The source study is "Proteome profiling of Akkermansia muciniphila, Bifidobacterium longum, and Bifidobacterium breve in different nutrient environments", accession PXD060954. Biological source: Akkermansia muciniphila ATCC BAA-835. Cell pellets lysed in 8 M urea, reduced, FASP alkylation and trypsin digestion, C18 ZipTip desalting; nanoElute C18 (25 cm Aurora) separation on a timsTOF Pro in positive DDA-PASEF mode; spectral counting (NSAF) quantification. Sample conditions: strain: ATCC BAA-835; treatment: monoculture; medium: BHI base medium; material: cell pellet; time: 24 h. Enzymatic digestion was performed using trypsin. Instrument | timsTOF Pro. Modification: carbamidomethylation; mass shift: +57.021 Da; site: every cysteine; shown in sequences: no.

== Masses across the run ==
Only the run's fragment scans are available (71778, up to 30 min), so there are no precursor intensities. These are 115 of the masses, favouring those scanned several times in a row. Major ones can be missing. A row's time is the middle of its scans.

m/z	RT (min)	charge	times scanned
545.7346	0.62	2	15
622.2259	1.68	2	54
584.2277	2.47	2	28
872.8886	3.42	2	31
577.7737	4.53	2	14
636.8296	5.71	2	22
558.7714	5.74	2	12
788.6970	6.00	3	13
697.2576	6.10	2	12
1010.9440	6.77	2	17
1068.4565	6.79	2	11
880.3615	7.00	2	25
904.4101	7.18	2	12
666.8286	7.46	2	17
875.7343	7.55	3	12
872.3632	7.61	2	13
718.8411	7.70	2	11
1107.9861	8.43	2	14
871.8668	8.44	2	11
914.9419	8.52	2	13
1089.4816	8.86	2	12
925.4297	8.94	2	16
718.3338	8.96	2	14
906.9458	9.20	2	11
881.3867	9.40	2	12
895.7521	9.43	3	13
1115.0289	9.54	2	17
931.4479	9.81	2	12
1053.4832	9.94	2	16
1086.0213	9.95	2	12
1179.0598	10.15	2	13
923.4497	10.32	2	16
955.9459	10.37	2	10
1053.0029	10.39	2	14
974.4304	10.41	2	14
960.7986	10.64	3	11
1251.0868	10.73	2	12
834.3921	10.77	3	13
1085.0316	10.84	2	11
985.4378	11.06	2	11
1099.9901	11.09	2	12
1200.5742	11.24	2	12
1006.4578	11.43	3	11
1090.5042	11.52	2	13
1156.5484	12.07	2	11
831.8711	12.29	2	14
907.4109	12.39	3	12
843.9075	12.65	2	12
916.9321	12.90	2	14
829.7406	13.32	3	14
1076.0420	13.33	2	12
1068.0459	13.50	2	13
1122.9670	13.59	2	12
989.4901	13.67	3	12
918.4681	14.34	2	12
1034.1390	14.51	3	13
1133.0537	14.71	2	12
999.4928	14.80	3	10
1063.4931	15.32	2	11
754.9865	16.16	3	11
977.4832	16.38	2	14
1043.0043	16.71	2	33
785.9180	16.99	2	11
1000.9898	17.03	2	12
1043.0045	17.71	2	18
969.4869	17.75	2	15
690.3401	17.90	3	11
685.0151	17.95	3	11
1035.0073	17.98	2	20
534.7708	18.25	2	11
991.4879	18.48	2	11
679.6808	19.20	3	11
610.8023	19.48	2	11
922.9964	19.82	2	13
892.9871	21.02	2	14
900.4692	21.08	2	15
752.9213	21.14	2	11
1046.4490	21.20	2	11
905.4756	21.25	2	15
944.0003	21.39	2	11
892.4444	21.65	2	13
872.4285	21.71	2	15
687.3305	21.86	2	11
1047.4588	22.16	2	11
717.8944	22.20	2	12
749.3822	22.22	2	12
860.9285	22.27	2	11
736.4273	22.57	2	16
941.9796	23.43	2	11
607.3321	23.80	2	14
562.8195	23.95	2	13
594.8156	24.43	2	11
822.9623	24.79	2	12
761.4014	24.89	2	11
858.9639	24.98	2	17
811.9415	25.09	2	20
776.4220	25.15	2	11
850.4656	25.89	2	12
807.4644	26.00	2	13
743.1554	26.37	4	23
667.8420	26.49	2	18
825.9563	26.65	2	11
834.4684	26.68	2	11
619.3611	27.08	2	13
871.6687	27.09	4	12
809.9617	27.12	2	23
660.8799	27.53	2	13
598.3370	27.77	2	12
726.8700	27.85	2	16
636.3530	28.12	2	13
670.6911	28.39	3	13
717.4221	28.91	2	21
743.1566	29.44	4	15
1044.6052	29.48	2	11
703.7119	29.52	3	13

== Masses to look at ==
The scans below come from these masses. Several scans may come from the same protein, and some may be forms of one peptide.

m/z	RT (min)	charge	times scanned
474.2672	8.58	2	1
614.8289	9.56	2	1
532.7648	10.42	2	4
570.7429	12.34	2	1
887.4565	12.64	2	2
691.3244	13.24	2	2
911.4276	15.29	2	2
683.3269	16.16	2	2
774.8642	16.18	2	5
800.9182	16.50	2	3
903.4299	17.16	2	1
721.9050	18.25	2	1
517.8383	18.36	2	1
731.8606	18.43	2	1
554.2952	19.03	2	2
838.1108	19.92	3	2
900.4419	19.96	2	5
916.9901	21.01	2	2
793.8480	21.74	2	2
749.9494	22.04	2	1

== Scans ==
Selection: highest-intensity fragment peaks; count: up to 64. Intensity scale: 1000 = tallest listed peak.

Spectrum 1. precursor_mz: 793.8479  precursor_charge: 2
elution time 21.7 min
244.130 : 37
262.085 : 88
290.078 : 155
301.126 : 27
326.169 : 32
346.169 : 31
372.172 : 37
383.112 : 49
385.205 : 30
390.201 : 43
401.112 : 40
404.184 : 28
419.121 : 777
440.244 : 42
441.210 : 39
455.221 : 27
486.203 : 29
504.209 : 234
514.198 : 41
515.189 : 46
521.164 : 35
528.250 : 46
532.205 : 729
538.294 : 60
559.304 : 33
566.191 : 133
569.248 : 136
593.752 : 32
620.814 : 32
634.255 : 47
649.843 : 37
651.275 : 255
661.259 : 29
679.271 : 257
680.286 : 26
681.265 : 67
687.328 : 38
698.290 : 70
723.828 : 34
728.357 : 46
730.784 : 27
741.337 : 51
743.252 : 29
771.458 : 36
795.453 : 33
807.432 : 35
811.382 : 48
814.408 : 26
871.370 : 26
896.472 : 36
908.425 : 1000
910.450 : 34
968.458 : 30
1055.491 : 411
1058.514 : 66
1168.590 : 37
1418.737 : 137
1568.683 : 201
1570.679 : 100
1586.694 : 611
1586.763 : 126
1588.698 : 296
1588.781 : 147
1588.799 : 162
Possible identities:
#1 CEEIFPLESCFR 0.99
From: Uncharacterized protein (Amuc_1843, B2UN49)
Matched peaks: 262.085 [a2+], 290.078 [b2+], 390.201 [internal EIF], 401.112 [b3-H2O+], 419.121 [b3+], 504.209 [a4+], 514.198 [b4-H2O+], 528.250 [y8++], 532.205 [b4+], 569.248 [y4+], 651.275 [a5+], 661.259 [b5-H2O+], 679.271 [b5+], 681.265 [y5-NH3+], 698.290 [y5+], 908.425 [y7+], 1055.491 [y8+], 1586.694 [parent+]

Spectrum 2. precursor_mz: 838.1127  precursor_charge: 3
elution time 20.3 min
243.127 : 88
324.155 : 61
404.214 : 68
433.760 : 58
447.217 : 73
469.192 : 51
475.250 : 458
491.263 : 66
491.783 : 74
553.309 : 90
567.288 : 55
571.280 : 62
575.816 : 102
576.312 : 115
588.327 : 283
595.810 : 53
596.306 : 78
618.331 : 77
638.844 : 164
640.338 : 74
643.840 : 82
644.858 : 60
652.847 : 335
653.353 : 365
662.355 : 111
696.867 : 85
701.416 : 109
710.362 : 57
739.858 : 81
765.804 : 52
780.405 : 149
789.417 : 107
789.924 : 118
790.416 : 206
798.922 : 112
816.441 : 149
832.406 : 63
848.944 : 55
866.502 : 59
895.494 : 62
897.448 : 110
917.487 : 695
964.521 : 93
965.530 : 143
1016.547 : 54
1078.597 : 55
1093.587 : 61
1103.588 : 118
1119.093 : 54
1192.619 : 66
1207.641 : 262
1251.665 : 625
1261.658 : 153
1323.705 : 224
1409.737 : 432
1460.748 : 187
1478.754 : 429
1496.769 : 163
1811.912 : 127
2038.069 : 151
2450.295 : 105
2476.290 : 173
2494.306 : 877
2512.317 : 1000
Possible identities:
#1 LEDGRPLLAQGTASSVTDLLAQEK 0.99
From: NfeD-like C-terminal domain-containing protein (Amuc_1624, B2UM00)
Matched peaks: 404.214 [y3+], 475.250 [y4+], 567.288 [b11-NH3++], 571.280 [b5+], 575.816 [b11++], 588.327 [y5+], 595.810 [y11++], 596.306 [y11++ isotope], 652.847 [b13-H2O++], 653.353 [b13-NH3++], 696.867 [b14-NH3++], 701.416 [y6+], 710.362 [y14++], 789.417 [b16-H2O++], 789.924 [b16-NH3++], 816.441 [y7+], 848.944 [b17++], 897.448 [b18-H2O++], 917.487 [y8+], 965.530 [b9+], 1016.547 [y9+], 1093.587 [b10+], 1103.588 [y10+], 1119.093 [b22++], 1251.665 [b12+], 1261.658 [y12+], 1409.737 [b14+], 1478.754 [b15-H2O+], 1496.769 [b15+], 1811.912 [b18+], 2038.069 [b20+], 2512.317 [parent+]

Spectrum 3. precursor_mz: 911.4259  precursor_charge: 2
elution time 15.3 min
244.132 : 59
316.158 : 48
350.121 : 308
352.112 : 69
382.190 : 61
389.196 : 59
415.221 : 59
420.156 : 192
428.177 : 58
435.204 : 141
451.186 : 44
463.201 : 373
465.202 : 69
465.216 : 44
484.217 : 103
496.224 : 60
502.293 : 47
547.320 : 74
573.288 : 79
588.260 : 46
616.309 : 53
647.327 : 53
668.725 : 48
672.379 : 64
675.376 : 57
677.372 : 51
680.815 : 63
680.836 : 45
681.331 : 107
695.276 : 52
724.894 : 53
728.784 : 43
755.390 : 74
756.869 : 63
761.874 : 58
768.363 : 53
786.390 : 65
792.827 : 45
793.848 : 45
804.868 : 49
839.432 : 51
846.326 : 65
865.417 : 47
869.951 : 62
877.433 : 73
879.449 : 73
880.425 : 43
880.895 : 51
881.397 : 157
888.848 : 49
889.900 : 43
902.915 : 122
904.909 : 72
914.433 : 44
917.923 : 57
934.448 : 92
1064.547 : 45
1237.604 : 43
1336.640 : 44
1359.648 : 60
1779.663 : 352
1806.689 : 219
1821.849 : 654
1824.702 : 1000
Possible identities:
#1 AMM(+15.99)IPSDQEQQFGPVK 0.70
#2 AM(+15.99)MIPSDQEQQFGPVK 0.20
These differ only in where the modification sits.
From: NfeD-like C-terminal domain-containing protein (Amuc_1624, B2UM00)
Matched peaks (best match): 350.121 [b3+], 435.204 [a4+], 463.201 [b4+], 547.320 [y5+], 675.376 [y6+], 902.915 [parent-NH3++], 1359.648 [y12+], 1821.849 [parent+]

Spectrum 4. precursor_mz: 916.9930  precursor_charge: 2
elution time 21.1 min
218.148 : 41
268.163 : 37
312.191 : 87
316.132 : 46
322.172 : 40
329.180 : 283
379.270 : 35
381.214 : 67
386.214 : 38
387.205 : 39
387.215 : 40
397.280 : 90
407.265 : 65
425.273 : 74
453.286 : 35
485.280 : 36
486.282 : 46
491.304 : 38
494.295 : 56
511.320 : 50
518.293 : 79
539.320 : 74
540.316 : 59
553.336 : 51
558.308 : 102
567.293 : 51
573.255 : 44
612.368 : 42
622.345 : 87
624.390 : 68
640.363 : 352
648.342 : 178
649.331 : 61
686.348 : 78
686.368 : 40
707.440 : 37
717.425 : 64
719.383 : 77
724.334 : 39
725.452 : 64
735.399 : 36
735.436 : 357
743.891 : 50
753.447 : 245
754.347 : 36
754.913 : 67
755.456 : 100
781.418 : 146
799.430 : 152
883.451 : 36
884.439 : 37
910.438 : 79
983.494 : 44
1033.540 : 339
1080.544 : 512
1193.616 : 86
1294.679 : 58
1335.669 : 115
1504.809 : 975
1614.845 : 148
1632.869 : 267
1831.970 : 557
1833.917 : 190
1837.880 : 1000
Possible identities:
#1 SIQPLTIPTYAYVNPR 0.99
From: NfeD-like C-terminal domain-containing protein (Amuc_1624, B2UM00)
Matched peaks: 312.191 [internal PLT], 329.180 [b3+], 386.214 [y3+], 425.273 [internal PLTI], 485.280 [y4+], 511.320 [a5+], 539.320 [b5+], 612.368 [a6+], 622.345 [b6-H2O+], 640.363 [b6+], 648.342 [y5+], 719.383 [y6+], 725.452 [a7+], 735.436 [b7-H2O+], 753.447 [b7+], 983.494 [y8+], 1080.544 [y9+], 1193.616 [y10+], 1294.679 [y11+], 1504.809 [y13+], 1614.845 [y14-H2O+], 1632.869 [y14+]

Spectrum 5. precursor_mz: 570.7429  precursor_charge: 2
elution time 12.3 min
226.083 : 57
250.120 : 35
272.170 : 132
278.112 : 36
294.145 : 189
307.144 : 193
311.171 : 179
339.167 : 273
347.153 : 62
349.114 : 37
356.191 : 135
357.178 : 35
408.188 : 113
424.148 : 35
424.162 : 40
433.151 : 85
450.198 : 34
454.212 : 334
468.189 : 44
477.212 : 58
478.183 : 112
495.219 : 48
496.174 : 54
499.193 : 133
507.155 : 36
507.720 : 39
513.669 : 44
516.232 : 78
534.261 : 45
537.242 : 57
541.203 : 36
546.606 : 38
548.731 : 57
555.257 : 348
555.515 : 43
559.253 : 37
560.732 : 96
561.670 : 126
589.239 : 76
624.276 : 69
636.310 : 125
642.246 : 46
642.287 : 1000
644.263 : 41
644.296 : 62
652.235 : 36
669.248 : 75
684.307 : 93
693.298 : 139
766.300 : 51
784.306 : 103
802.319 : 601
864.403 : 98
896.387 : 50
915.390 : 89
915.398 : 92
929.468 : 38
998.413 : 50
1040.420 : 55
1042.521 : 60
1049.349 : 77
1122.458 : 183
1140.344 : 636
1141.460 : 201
Possible identities:
#1 (-18.01)-ENLCSTFCK 0.75
#2 other 0.25
From: Alpha-S2-casein (CSN1S2, P02663, Bos taurus), a common contaminant, if the peptide is right
Matched peaks: 226.083 [b2+], 307.144 [y2+], 311.171 [a3+], 339.167 [b3+], 349.114 [internal CST], 454.212 [y3+], 499.193 [b4+], 537.242 [y4-H2O+], 555.257 [y4+], 624.276 [y5-H2O+], 642.287 [y5+], 784.306 [y6-H2O+], 802.319 [y6+], 915.398 [y7+]

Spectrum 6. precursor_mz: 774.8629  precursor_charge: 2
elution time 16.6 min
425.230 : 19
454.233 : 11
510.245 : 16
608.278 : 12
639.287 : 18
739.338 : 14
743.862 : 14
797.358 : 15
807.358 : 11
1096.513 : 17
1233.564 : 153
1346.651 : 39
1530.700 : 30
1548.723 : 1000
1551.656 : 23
Possible identities:
#1 AMIHGEICEVFSR 0.99
From: NfeD-like C-terminal domain-containing protein (Amuc_1624, B2UM00)
Matched peaks: 510.245 [b5+], 608.278 [y10-H2O++], 639.287 [b6+], 739.338 [y12++], 797.358 [y6+], 1096.513 [y9+], 1233.564 [y10+], 1346.651 [y11+], 1548.723 [parent+]

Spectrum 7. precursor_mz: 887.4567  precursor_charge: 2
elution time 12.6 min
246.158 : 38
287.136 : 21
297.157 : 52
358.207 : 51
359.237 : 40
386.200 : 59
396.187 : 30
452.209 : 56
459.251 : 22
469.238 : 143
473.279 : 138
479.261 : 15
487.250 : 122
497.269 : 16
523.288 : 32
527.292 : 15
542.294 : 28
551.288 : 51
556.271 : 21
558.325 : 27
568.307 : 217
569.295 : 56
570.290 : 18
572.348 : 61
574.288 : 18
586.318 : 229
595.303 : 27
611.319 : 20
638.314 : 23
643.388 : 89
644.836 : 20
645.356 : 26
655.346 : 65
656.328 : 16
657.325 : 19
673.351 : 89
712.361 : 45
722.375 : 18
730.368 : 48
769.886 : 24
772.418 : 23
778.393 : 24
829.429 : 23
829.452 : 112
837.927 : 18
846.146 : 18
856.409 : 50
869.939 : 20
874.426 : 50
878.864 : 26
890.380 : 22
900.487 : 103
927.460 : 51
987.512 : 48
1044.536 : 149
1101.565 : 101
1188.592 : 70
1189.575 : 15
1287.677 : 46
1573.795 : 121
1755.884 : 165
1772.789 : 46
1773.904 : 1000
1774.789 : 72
Possible identities:
#1 VTNATVSGGSAGEAVNIAR 0.99
From: NfeD-like C-terminal domain-containing protein (Amuc_1624, B2UM00)
Matched peaks: 246.158 [y2+], 287.136 [internal TNA], 297.157 [b3-H2O+], 358.207 [a4+], 359.237 [y3+], 386.200 [b4+], 469.238 [b5-H2O+], 473.279 [y4+], 487.250 [b5+], 551.288 [y12++], 558.325 [a6+], 568.307 [b6-H2O+], 569.295 [b6-NH3+], 572.348 [y5+], 586.318 [b6+], 643.388 [y6+], 645.356 [a7+], 655.346 [b7-H2O+], 656.328 [b7-NH3+], 673.351 [b7+], 712.361 [b8-H2O+], 730.368 [b8+], 772.418 [y7+], 778.393 [y17-H2O++], 829.452 [y8+], 837.927 [y18++], 856.409 [b10-H2O+], 874.426 [b10+], 900.487 [y9+], 927.460 [b11-H2O+], 987.512 [y10+], 1044.536 [y11+], 1101.565 [y12+], 1188.592 [y13+], 1287.677 [y14+], 1573.795 [y17+], 1773.904 [parent+]

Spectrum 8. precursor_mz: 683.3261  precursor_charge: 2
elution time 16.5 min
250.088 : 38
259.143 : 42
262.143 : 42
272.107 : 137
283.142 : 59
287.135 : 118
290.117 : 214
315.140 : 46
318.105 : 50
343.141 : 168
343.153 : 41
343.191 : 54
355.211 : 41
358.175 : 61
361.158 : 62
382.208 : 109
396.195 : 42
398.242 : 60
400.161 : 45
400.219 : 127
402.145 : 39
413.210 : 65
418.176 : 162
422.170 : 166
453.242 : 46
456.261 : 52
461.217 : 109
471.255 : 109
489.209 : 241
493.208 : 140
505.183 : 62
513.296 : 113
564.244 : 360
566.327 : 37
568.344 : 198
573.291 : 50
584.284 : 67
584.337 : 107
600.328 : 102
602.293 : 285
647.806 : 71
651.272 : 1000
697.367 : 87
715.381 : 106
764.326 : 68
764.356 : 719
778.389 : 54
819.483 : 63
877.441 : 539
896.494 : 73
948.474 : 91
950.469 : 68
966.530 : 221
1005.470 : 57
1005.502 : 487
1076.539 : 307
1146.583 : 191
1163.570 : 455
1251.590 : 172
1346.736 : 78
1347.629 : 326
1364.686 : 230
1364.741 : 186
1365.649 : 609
Possible identities:
#1 AMSAGALISAACDK 0.99
From: NfeD-like C-terminal domain-containing protein (Amuc_1624, B2UM00)
Matched peaks: 262.143 [y2+], 272.107 [b3-H2O+], 287.135 [internal SAGA], 290.117 [b3+], 343.141 [b4-H2O+], 361.158 [b4+], 400.161 [b5-H2O+], 418.176 [b5+], 422.170 [y3+], 461.217 [a6+], 489.209 [b6+], 493.208 [y4+], 564.244 [y5+], 573.291 [y12-H2O++], 584.284 [b7-H2O+], 602.293 [b7+], 647.806 [y13++], 651.272 [y6+], 697.367 [b8-H2O+], 715.381 [b8+], 764.356 [y7+], 877.441 [y8+], 948.474 [y9+], 1005.502 [y10+], 1076.539 [y11+], 1163.570 [y12+], 1365.649 [parent+]

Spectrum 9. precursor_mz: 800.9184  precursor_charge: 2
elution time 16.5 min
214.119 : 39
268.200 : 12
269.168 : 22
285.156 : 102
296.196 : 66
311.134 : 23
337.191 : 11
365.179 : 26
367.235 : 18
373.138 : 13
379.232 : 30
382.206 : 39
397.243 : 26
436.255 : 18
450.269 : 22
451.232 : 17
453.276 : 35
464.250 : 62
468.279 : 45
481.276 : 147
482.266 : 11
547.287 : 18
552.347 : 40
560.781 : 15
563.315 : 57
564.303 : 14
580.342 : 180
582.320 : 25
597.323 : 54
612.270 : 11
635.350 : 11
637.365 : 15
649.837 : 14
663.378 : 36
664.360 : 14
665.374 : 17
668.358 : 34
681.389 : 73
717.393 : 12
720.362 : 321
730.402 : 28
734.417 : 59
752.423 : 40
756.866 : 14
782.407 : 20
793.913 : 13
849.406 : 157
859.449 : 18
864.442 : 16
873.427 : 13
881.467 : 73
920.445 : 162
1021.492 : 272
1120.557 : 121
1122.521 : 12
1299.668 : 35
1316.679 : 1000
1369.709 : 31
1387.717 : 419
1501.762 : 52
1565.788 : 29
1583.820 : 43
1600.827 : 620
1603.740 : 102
Possible identities:
#1 VNAPVVTAEPTAFER 0.99
From: NfeD-like C-terminal domain-containing protein (Amuc_1624, B2UM00)
Matched peaks: 214.119 [b2+], 285.156 [b3+], 296.196 [internal PVV], 365.179 [b4-NH3+], 367.235 [internal APVV], 382.206 [b4+], 397.243 [internal PVVT], 451.232 [y3+], 464.250 [b5-NH3+], 468.279 [internal PVVTA], 481.276 [b5+], 552.347 [a6+], 560.781 [y10++], 563.315 [b6-NH3+], 580.342 [b6+], 597.323 [internal PVVTAE], 649.837 [y12-H2O++], 663.378 [b7-H2O+], 664.360 [b7-NH3+], 681.389 [b7+], 720.362 [y6+], 734.417 [b8-H2O+], 752.423 [b8+], 849.406 [y7+], 864.442 [b9-NH3+], 881.467 [b9+], 920.445 [y8+], 1021.492 [y9+], 1120.557 [y10+], 1299.668 [y12-NH3+], 1316.679 [y12+], 1369.709 [y13-H2O+], 1387.717 [y13+], 1501.762 [y14+], 1600.827 [parent+]

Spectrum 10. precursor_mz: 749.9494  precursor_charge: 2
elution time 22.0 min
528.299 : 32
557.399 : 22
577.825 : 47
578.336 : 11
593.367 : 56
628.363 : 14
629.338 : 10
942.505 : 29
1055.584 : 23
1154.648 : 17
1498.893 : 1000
Possible identities:
#1 VVDIRPFDLVVVK 0.90
From: NfeD-like C-terminal domain-containing protein (Amuc_1624, B2UM00)
Matched peaks: 528.299 [b9++], 557.399 [y5+], 577.825 [b10++], 593.367 [y10++], 942.505 [b8+], 1055.584 [b9+], 1154.648 [b10+], 1498.893 [parent+]

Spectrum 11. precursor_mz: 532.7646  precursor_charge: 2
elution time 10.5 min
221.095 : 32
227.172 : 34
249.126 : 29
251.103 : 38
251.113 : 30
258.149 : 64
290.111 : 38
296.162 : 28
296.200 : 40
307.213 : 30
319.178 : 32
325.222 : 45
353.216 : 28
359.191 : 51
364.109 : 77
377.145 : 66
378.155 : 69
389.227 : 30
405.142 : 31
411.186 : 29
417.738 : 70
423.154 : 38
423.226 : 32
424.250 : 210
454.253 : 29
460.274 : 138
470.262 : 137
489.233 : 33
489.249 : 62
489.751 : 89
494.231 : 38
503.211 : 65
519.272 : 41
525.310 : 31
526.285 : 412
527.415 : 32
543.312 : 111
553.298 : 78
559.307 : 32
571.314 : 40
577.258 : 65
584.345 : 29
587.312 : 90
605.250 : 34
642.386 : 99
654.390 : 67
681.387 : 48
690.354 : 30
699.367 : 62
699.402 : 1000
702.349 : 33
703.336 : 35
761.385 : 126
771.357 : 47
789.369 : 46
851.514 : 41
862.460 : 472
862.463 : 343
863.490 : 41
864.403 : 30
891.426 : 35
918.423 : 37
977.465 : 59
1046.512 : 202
Possible identities: not identified

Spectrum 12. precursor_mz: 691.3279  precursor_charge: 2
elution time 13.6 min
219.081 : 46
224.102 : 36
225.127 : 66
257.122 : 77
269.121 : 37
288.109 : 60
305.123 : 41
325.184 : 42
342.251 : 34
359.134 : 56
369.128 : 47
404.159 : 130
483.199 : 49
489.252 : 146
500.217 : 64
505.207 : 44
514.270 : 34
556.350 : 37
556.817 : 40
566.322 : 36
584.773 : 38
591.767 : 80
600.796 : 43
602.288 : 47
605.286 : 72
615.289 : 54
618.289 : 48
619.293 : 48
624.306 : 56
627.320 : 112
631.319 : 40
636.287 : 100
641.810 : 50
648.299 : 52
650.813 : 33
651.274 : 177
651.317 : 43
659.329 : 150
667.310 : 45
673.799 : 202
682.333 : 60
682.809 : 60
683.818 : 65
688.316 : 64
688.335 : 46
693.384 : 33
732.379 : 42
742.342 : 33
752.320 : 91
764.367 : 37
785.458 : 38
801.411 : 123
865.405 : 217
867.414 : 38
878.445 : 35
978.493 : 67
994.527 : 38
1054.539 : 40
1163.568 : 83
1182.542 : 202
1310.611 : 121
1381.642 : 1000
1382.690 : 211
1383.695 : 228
Relative to scan 8, the neutral mass is about 16.00 Da heavier. The peaks in common include scan 8's y6+, y7+ and y12+. Shifted by that mass: scan 8's b6+ to 505.207, b7+ to 618.289.
Possible identities:
#1 AM(+15.99)SAGALISAACDK 0.50
#2 other 0.50
From: NfeD-like C-terminal domain-containing protein (Amuc_1624, B2UM00), if the peptide is right
Matched peaks: 219.081 [b2+], 359.134 [b4-H2O+], 404.159 [y3-H2O+], 505.207 [b6+], 618.289 [b7+], 651.274 [y6+], 659.329 [parent-CH4SO++], 682.333 [parent-H2O++], 682.809 [parent-NH3++], 764.367 [y7+], 1163.568 [y12+], 1310.611 [y13+], 1381.642 [parent+]

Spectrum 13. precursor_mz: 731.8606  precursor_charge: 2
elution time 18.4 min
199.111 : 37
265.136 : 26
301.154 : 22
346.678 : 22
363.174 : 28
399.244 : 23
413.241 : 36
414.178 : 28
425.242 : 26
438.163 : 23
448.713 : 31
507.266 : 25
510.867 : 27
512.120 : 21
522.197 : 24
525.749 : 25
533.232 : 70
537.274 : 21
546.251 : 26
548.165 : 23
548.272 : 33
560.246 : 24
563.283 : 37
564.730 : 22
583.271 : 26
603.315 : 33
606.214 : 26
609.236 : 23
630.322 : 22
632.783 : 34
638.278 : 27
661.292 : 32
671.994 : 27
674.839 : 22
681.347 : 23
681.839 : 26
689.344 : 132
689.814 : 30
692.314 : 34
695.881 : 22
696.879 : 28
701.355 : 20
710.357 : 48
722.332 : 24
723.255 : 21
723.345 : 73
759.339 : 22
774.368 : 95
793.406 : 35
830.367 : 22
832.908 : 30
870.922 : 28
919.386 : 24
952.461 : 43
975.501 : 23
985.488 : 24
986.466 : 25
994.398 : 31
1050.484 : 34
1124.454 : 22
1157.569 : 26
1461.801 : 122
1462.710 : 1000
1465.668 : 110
Possible identities:
#1 TPTLFELQGGDER 0.99
From: Uncharacterized protein (Amuc_1843, B2UN49)
Matched peaks: 199.111 [b2+], 413.241 [b4+], 525.749 [y9++], 533.232 [y5+], 661.292 [y6+], 681.347 [y12++], 689.344 [b6+], 723.345 [parent-NH3++], 774.368 [y7+], 1050.484 [y9+]

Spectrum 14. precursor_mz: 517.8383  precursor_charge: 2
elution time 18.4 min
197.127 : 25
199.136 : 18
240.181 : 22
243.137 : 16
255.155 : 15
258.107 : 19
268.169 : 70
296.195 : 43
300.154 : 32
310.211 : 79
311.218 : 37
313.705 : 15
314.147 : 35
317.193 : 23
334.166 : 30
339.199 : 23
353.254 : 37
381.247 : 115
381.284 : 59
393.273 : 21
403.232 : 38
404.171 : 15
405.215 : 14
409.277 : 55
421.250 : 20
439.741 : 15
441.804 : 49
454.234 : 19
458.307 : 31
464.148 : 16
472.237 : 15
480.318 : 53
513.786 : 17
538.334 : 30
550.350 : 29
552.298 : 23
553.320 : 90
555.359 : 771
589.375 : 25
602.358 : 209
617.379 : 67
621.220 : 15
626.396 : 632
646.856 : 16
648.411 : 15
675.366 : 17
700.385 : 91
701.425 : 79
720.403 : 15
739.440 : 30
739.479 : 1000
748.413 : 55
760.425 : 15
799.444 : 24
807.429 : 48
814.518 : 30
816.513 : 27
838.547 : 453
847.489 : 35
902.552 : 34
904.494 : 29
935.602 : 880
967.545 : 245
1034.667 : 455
Possible identities:
#1 VPVIAPAVIR 0.99
From: Uncharacterized protein (Amuc_1843, B2UN49)
Matched peaks: 197.127 [b2+], 296.195 [b3+], 310.211 [internal PVI], 313.705 [y6++], 339.199 [internal APAV], 381.247 [internal PVIA], 381.284 [a4+], 409.277 [b4+], 458.307 [y4+], 480.318 [b5+], 538.334 [y5-NH3+], 555.359 [y5+], 626.396 [y6+], 648.411 [b7+], 739.479 [y7+], 838.547 [y8+], 935.602 [y9+], 1034.667 [parent+]
Apparently also in the isolation window: IAGELTPAVFHVAAR/3 at m/z 517.96, with 317.193 [y3+], 553.320 [y5+], 700.385 [y6+], 967.545 [y9+]

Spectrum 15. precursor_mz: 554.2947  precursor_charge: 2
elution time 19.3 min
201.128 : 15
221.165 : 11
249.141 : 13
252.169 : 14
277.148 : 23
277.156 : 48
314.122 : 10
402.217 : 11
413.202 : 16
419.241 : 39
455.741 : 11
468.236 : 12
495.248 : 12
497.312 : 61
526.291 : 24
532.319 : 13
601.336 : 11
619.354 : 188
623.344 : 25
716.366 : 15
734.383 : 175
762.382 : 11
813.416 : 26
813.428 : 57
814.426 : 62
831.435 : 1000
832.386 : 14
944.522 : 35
Possible identities:
#1 YLPDSILMR 0.99
From: NfeD-like C-terminal domain-containing protein (Amuc_1624, B2UM00)
Matched peaks: 277.156 [b2+], 402.217 [y3-NH3+], 413.202 [internal LPDS], 419.241 [y3+], 532.319 [y4+], 601.336 [y5-H2O+], 619.354 [y5+], 716.366 [y6-H2O+], 734.383 [y6+], 813.428 [y7-H2O+], 814.426 [y7-NH3+], 831.435 [y7+], 944.522 [y8+]

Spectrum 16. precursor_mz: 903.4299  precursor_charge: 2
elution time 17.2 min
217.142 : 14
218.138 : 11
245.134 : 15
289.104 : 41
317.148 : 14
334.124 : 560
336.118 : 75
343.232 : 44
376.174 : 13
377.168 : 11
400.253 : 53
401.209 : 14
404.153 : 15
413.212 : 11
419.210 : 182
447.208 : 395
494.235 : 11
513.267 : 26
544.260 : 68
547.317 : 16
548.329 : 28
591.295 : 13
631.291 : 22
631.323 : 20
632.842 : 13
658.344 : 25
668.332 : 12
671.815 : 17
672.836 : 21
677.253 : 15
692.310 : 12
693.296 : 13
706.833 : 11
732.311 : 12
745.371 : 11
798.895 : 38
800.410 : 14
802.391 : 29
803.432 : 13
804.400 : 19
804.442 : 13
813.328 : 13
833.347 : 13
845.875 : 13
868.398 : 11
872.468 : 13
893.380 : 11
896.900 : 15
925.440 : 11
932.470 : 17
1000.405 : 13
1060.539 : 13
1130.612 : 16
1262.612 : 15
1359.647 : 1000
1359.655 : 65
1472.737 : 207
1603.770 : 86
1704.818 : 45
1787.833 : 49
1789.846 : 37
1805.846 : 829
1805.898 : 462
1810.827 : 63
Possible identities:
#1 AMMIPSDQEQQFGPVK 0.99
From: NfeD-like C-terminal domain-containing protein (Amuc_1624, B2UM00)
Matched peaks: 334.124 [b3+], 343.232 [y3+], 376.174 [internal MMI], 400.253 [y4+], 419.210 [a4+], 447.208 [b4+], 544.260 [b5+], 547.317 [y5+], 631.291 [b6+], 671.815 [y12-NH3++], 802.391 [y14++], 803.432 [y7+], 804.442 [y7+ isotope], 932.470 [y8+], 1060.539 [y9+], 1359.655 [y12+], 1472.737 [y13+], 1603.770 [y14+], 1805.846 [parent+]

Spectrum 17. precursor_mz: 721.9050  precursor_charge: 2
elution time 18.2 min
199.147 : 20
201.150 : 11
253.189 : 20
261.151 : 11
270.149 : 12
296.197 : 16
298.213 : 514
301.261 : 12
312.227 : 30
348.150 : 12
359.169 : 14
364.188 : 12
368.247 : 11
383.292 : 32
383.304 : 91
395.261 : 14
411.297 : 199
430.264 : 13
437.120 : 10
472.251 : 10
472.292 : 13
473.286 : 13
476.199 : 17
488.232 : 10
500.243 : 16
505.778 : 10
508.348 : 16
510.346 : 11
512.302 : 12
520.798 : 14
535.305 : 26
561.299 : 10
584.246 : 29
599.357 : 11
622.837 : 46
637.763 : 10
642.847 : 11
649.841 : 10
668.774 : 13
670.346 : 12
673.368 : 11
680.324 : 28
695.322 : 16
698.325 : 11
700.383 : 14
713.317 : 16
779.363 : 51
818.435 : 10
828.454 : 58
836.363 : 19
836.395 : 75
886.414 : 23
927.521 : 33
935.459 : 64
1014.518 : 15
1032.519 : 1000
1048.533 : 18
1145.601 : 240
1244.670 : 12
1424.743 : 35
Possible identities:
#1 VVVIPVGEDSLTSK 0.99
From: NfeD-like C-terminal domain-containing protein (Amuc_1624, B2UM00)
Matched peaks: 199.147 [b2+], 298.213 [b3+], 312.227 [internal VVI], 411.297 [b4+], 430.264 [y4-H2O+], 508.348 [b5+], 535.305 [y5+], 622.837 [y12++], 779.363 [y7+], 836.395 [y8+], 935.459 [y9+], 1014.518 [y10-H2O+], 1032.519 [y10+], 1145.601 [y11+], 1244.670 [y12+]

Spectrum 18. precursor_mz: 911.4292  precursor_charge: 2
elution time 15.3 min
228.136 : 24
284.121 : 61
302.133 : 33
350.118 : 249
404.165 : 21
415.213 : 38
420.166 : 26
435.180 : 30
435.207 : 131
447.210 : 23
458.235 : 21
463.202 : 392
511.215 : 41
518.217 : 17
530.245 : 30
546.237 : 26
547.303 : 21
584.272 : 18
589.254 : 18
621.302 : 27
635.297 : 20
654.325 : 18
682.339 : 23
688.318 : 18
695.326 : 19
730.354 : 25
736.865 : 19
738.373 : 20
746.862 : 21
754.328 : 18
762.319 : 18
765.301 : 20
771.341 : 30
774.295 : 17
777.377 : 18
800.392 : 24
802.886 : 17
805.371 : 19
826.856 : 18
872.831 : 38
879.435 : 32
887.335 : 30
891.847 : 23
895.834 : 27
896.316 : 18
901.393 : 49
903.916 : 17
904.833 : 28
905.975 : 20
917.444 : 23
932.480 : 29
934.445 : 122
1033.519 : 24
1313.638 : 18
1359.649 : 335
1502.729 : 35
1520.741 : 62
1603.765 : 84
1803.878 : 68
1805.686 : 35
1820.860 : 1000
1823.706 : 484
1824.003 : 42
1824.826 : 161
Compared with scan 16, the neutral mass is about 16.00 Da heavier. Recurring here: scan 16's y8+, y12+ and y14+. Moved by the same mass: that scan's b3+ to 350.118, b4+ to 463.202.
Possible identities:
#1 AM(+15.99)MIPSDQEQQFGPVK 0.80
#2 AMM(+15.99)IPSDQEQQFGPVK 0.10
These differ only in where the modification sits.
From: NfeD-like C-terminal domain-containing protein (Amuc_1624, B2UM00)
Matched peaks (best match): 350.118 [b3+], 435.207 [a4+], 458.235 [y8-NH3++], 463.202 [b4+], 736.865 [y13++], 762.319 [b7+], 932.480 [y8+], 1359.649 [y12+], 1603.765 [y14+]

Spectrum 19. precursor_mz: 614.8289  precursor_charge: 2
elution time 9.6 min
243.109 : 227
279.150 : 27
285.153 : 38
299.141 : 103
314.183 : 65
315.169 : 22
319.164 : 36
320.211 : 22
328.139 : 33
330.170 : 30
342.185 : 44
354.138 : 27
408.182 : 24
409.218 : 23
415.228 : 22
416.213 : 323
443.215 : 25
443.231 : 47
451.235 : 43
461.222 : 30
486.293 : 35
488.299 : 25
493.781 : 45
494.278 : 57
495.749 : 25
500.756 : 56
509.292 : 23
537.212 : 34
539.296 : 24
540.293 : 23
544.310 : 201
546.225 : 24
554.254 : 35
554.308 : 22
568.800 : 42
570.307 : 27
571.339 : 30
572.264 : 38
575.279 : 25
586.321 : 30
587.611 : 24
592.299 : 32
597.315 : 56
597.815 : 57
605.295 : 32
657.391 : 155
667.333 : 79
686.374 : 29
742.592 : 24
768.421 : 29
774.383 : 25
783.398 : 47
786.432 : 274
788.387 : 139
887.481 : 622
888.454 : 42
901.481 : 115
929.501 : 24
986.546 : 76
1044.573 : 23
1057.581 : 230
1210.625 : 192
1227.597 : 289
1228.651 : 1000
Possible identities:
#1 GNAVTELKPN(+0.98)GK 0.80
#2 other 0.20
From: NfeD-like C-terminal domain-containing protein (Amuc_1624, B2UM00), if the peptide is right
Matched peaks: 243.109 [b3+], 285.153 [internal NAV], 319.164 [y3+], 415.228 [a5+], 416.213 [y4+], 443.231 [b5+], 493.781 [y9++], 544.310 [y5+], 554.254 [b6-H2O+], 572.264 [b6+], 586.321 [y11++], 657.391 [y6+], 667.333 [b7-H2O+], 768.421 [y7-H2O+], 786.432 [y7+], 887.481 [y8+], 986.546 [y9+], 1057.581 [y10+], 1228.651 [parent+]

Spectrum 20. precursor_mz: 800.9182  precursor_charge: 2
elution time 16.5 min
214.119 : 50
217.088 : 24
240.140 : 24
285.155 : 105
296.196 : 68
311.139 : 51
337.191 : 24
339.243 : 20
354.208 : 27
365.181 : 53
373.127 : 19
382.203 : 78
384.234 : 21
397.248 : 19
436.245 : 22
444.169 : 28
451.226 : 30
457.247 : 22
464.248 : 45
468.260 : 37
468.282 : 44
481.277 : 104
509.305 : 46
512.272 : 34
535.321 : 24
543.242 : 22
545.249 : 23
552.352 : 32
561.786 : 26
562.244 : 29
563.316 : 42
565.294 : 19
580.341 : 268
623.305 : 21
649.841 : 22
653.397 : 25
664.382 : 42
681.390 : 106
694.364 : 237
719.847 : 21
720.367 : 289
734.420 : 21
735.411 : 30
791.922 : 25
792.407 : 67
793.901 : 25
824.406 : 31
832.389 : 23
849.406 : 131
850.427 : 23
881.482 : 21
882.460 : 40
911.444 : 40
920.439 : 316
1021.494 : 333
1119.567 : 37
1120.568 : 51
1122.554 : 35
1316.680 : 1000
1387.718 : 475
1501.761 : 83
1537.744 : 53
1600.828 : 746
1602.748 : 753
Same precursor as scan 9 and at about the same time. Recurring here: scan 9's y6+, y7+, y8+, y9+, y10+, y12+, y13+ and y14+.
Possible identities:
#1 VNAPVVTAEPTAFER 0.99
From: NfeD-like C-terminal domain-containing protein (Amuc_1624, B2UM00)
Matched peaks: 214.119 [b2+], 285.155 [b3+], 296.196 [internal PVV], 365.181 [b4-NH3+], 382.203 [b4+], 451.226 [y3+], 464.248 [b5-NH3+], 468.282 [internal PVVTA], 481.277 [b5+], 552.352 [a6+], 563.316 [b6-NH3+], 580.341 [b6+], 623.305 [y5+], 649.841 [y12-H2O++], 653.397 [a7+], 681.390 [b7+], 694.364 [y13++], 720.367 [y6+], 734.420 [b8-H2O+], 735.411 [b8-NH3+], 791.922 [parent-H2O++], 792.407 [parent-NH3++], 832.389 [y7-NH3+], 849.406 [y7+], 881.482 [b9+], 920.439 [y8+], 1021.494 [y9+], 1120.568 [y10+], 1316.680 [y12+], 1387.718 [y13+], 1501.761 [y14+], 1600.828 [parent+]

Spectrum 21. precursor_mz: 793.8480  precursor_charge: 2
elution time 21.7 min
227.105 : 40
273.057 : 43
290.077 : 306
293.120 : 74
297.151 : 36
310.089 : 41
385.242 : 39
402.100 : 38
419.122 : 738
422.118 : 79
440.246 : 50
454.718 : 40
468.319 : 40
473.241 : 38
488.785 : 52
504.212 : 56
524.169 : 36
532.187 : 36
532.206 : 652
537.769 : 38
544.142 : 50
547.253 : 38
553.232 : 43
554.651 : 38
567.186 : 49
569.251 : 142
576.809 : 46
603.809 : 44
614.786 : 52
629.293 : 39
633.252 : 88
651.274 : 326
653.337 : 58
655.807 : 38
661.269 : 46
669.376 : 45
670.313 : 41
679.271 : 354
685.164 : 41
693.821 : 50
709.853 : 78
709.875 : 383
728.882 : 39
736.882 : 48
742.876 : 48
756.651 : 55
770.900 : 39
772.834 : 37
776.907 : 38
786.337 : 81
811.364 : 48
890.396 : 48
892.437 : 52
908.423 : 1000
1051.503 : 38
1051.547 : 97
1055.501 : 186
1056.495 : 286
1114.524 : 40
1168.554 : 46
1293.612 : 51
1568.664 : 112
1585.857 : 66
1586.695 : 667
Same precursor as scan 1 and at about the same time. Recurring here: scan 1's b2+, b3+, b4+, b5+, y4+, y7+ and y8+.
Possible identities:
#1 CEEIFPLESCFR 0.99
From: Uncharacterized protein (Amuc_1843, B2UN49)
Matched peaks: 290.077 [b2+], 419.122 [b3+], 454.718 [y7++], 504.212 [a4+], 532.206 [b4+], 569.251 [y4+], 651.274 [a5+], 661.269 [b5-H2O+], 679.271 [b5+], 811.364 [y6+], 908.423 [y7+], 1055.501 [y8+], 1586.695 [parent+]

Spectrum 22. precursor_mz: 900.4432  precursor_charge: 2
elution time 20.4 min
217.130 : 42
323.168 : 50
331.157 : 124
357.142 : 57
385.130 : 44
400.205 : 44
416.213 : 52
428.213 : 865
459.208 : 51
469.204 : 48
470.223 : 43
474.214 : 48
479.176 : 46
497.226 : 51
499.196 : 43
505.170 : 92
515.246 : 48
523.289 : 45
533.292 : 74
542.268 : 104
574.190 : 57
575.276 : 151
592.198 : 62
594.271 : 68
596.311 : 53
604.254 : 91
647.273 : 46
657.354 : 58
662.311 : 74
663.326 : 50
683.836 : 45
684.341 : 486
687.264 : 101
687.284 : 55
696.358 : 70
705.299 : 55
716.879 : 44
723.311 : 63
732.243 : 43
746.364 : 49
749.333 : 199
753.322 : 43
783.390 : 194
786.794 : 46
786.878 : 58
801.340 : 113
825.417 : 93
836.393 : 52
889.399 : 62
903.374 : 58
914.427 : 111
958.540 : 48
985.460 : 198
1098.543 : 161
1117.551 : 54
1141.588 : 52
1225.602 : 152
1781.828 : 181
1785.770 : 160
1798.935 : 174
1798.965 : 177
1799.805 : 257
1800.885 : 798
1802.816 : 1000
Possible identities: no reliable match

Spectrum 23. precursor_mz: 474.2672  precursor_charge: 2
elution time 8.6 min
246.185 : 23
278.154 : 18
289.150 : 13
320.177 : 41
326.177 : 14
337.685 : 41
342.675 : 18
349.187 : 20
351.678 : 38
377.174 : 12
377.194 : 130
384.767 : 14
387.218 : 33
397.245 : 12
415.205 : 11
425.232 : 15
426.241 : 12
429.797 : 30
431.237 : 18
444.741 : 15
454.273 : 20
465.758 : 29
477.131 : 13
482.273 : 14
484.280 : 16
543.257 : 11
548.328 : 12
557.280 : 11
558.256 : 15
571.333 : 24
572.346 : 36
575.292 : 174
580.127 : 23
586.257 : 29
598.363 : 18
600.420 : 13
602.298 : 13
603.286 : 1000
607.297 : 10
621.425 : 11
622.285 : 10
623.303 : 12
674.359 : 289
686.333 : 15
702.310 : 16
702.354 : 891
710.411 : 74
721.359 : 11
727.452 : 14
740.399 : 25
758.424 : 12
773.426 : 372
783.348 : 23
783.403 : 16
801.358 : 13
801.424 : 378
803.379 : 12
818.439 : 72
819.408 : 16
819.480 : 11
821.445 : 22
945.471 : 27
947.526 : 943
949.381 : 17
Possible identities:
#1 GYRPEVVK 0.90
From: NfeD-like C-terminal domain-containing protein (Amuc_1624, B2UM00)
Matched peaks: 246.185 [y2+], 342.675 [b6-H2O++], 351.678 [b6++], 377.194 [b3+], 465.758 [parent-NH3++], 482.273 [internal RPEV], 575.292 [a5+], 586.257 [b5-NH3+], 603.286 [b5+], 674.359 [a6+], 702.354 [b6+], 710.411 [y6-NH3+], 727.452 [y6+], 773.426 [a7+], 783.403 [b7-H2O+], 801.424 [b7+], 947.526 [parent+]

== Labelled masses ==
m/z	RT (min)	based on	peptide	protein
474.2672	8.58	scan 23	GYRPEVVK	NfeD-like C-terminal domain-containing protein (B2UM00)
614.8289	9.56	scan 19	GNAVTELKPN(+0.98)GK (uncertain)	NfeD-like C-terminal domain-containing protein (B2UM00), if the peptide is right
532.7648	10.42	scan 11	unknown	-
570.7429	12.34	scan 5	(-18.01)-ENLCSTFCK (uncertain)	CSN1S2 of Bos taurus, a contaminant, if the peptide is right
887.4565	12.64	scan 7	VTNATVSGGSAGEAVNIAR	NfeD-like C-terminal domain-containing protein (B2UM00)
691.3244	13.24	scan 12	AM(+15.99)SAGALISAACDK (uncertain)	NfeD-like C-terminal domain-containing protein (B2UM00), if the peptide is right
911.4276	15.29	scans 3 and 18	AM(+15.99)MIPSDQEQQFGPVK (site uncertain)	NfeD-like C-terminal domain-containing protein (B2UM00)
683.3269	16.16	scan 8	AMSAGALISAACDK	NfeD-like C-terminal domain-containing protein (B2UM00)
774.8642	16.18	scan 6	AMIHGEICEVFSR	NfeD-like C-terminal domain-containing protein (B2UM00)
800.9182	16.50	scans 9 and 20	VNAPVVTAEPTAFER	NfeD-like C-terminal domain-containing protein (B2UM00)
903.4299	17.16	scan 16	AMMIPSDQEQQFGPVK	NfeD-like C-terminal domain-containing protein (B2UM00)
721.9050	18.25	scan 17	VVVIPVGEDSLTSK	NfeD-like C-terminal domain-containing protein (B2UM00)
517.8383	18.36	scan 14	VPVIAPAVIR	Uncharacterized protein (B2UN49)
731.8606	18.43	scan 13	TPTLFELQGGDER	Uncharacterized protein (B2UN49)
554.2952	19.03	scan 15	YLPDSILMR	NfeD-like C-terminal domain-containing protein (B2UM00)
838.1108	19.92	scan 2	LEDGRPLLAQGTASSVTDLLAQEK	NfeD-like C-terminal domain-containing protein (B2UM00)
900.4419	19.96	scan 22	unknown	-
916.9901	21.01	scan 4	SIQPLTIPTYAYVNPR	NfeD-like C-terminal domain-containing protein (B2UM00)
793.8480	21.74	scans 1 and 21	CEEIFPLESCFR	Uncharacterized protein (B2UN49)
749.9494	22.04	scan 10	VVDIRPFDLVVVK	NfeD-like C-terminal domain-containing protein (B2UM00)

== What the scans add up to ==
- Scans 1, 13, 14 and 21: 3 peptides of Uncharacterized protein (Amuc_1843, B2UN49). These scans cover residues 37-48 and 193-215 of its 223 residues.
- Scans 2, 3, 4, 6, 7, 8, 9, 10, 15, 16, 17, 18, 20 and 23: 11 peptides of NfeD-like C-terminal domain-containing protein (Amuc_1624, B2UM00). These scans cover residues 32-45, 87-116, 162-185, 203-241, 388-396, 398-416, 435-447 and 459-471 of its 478 residues. Scans 12 and 19 may belong here too.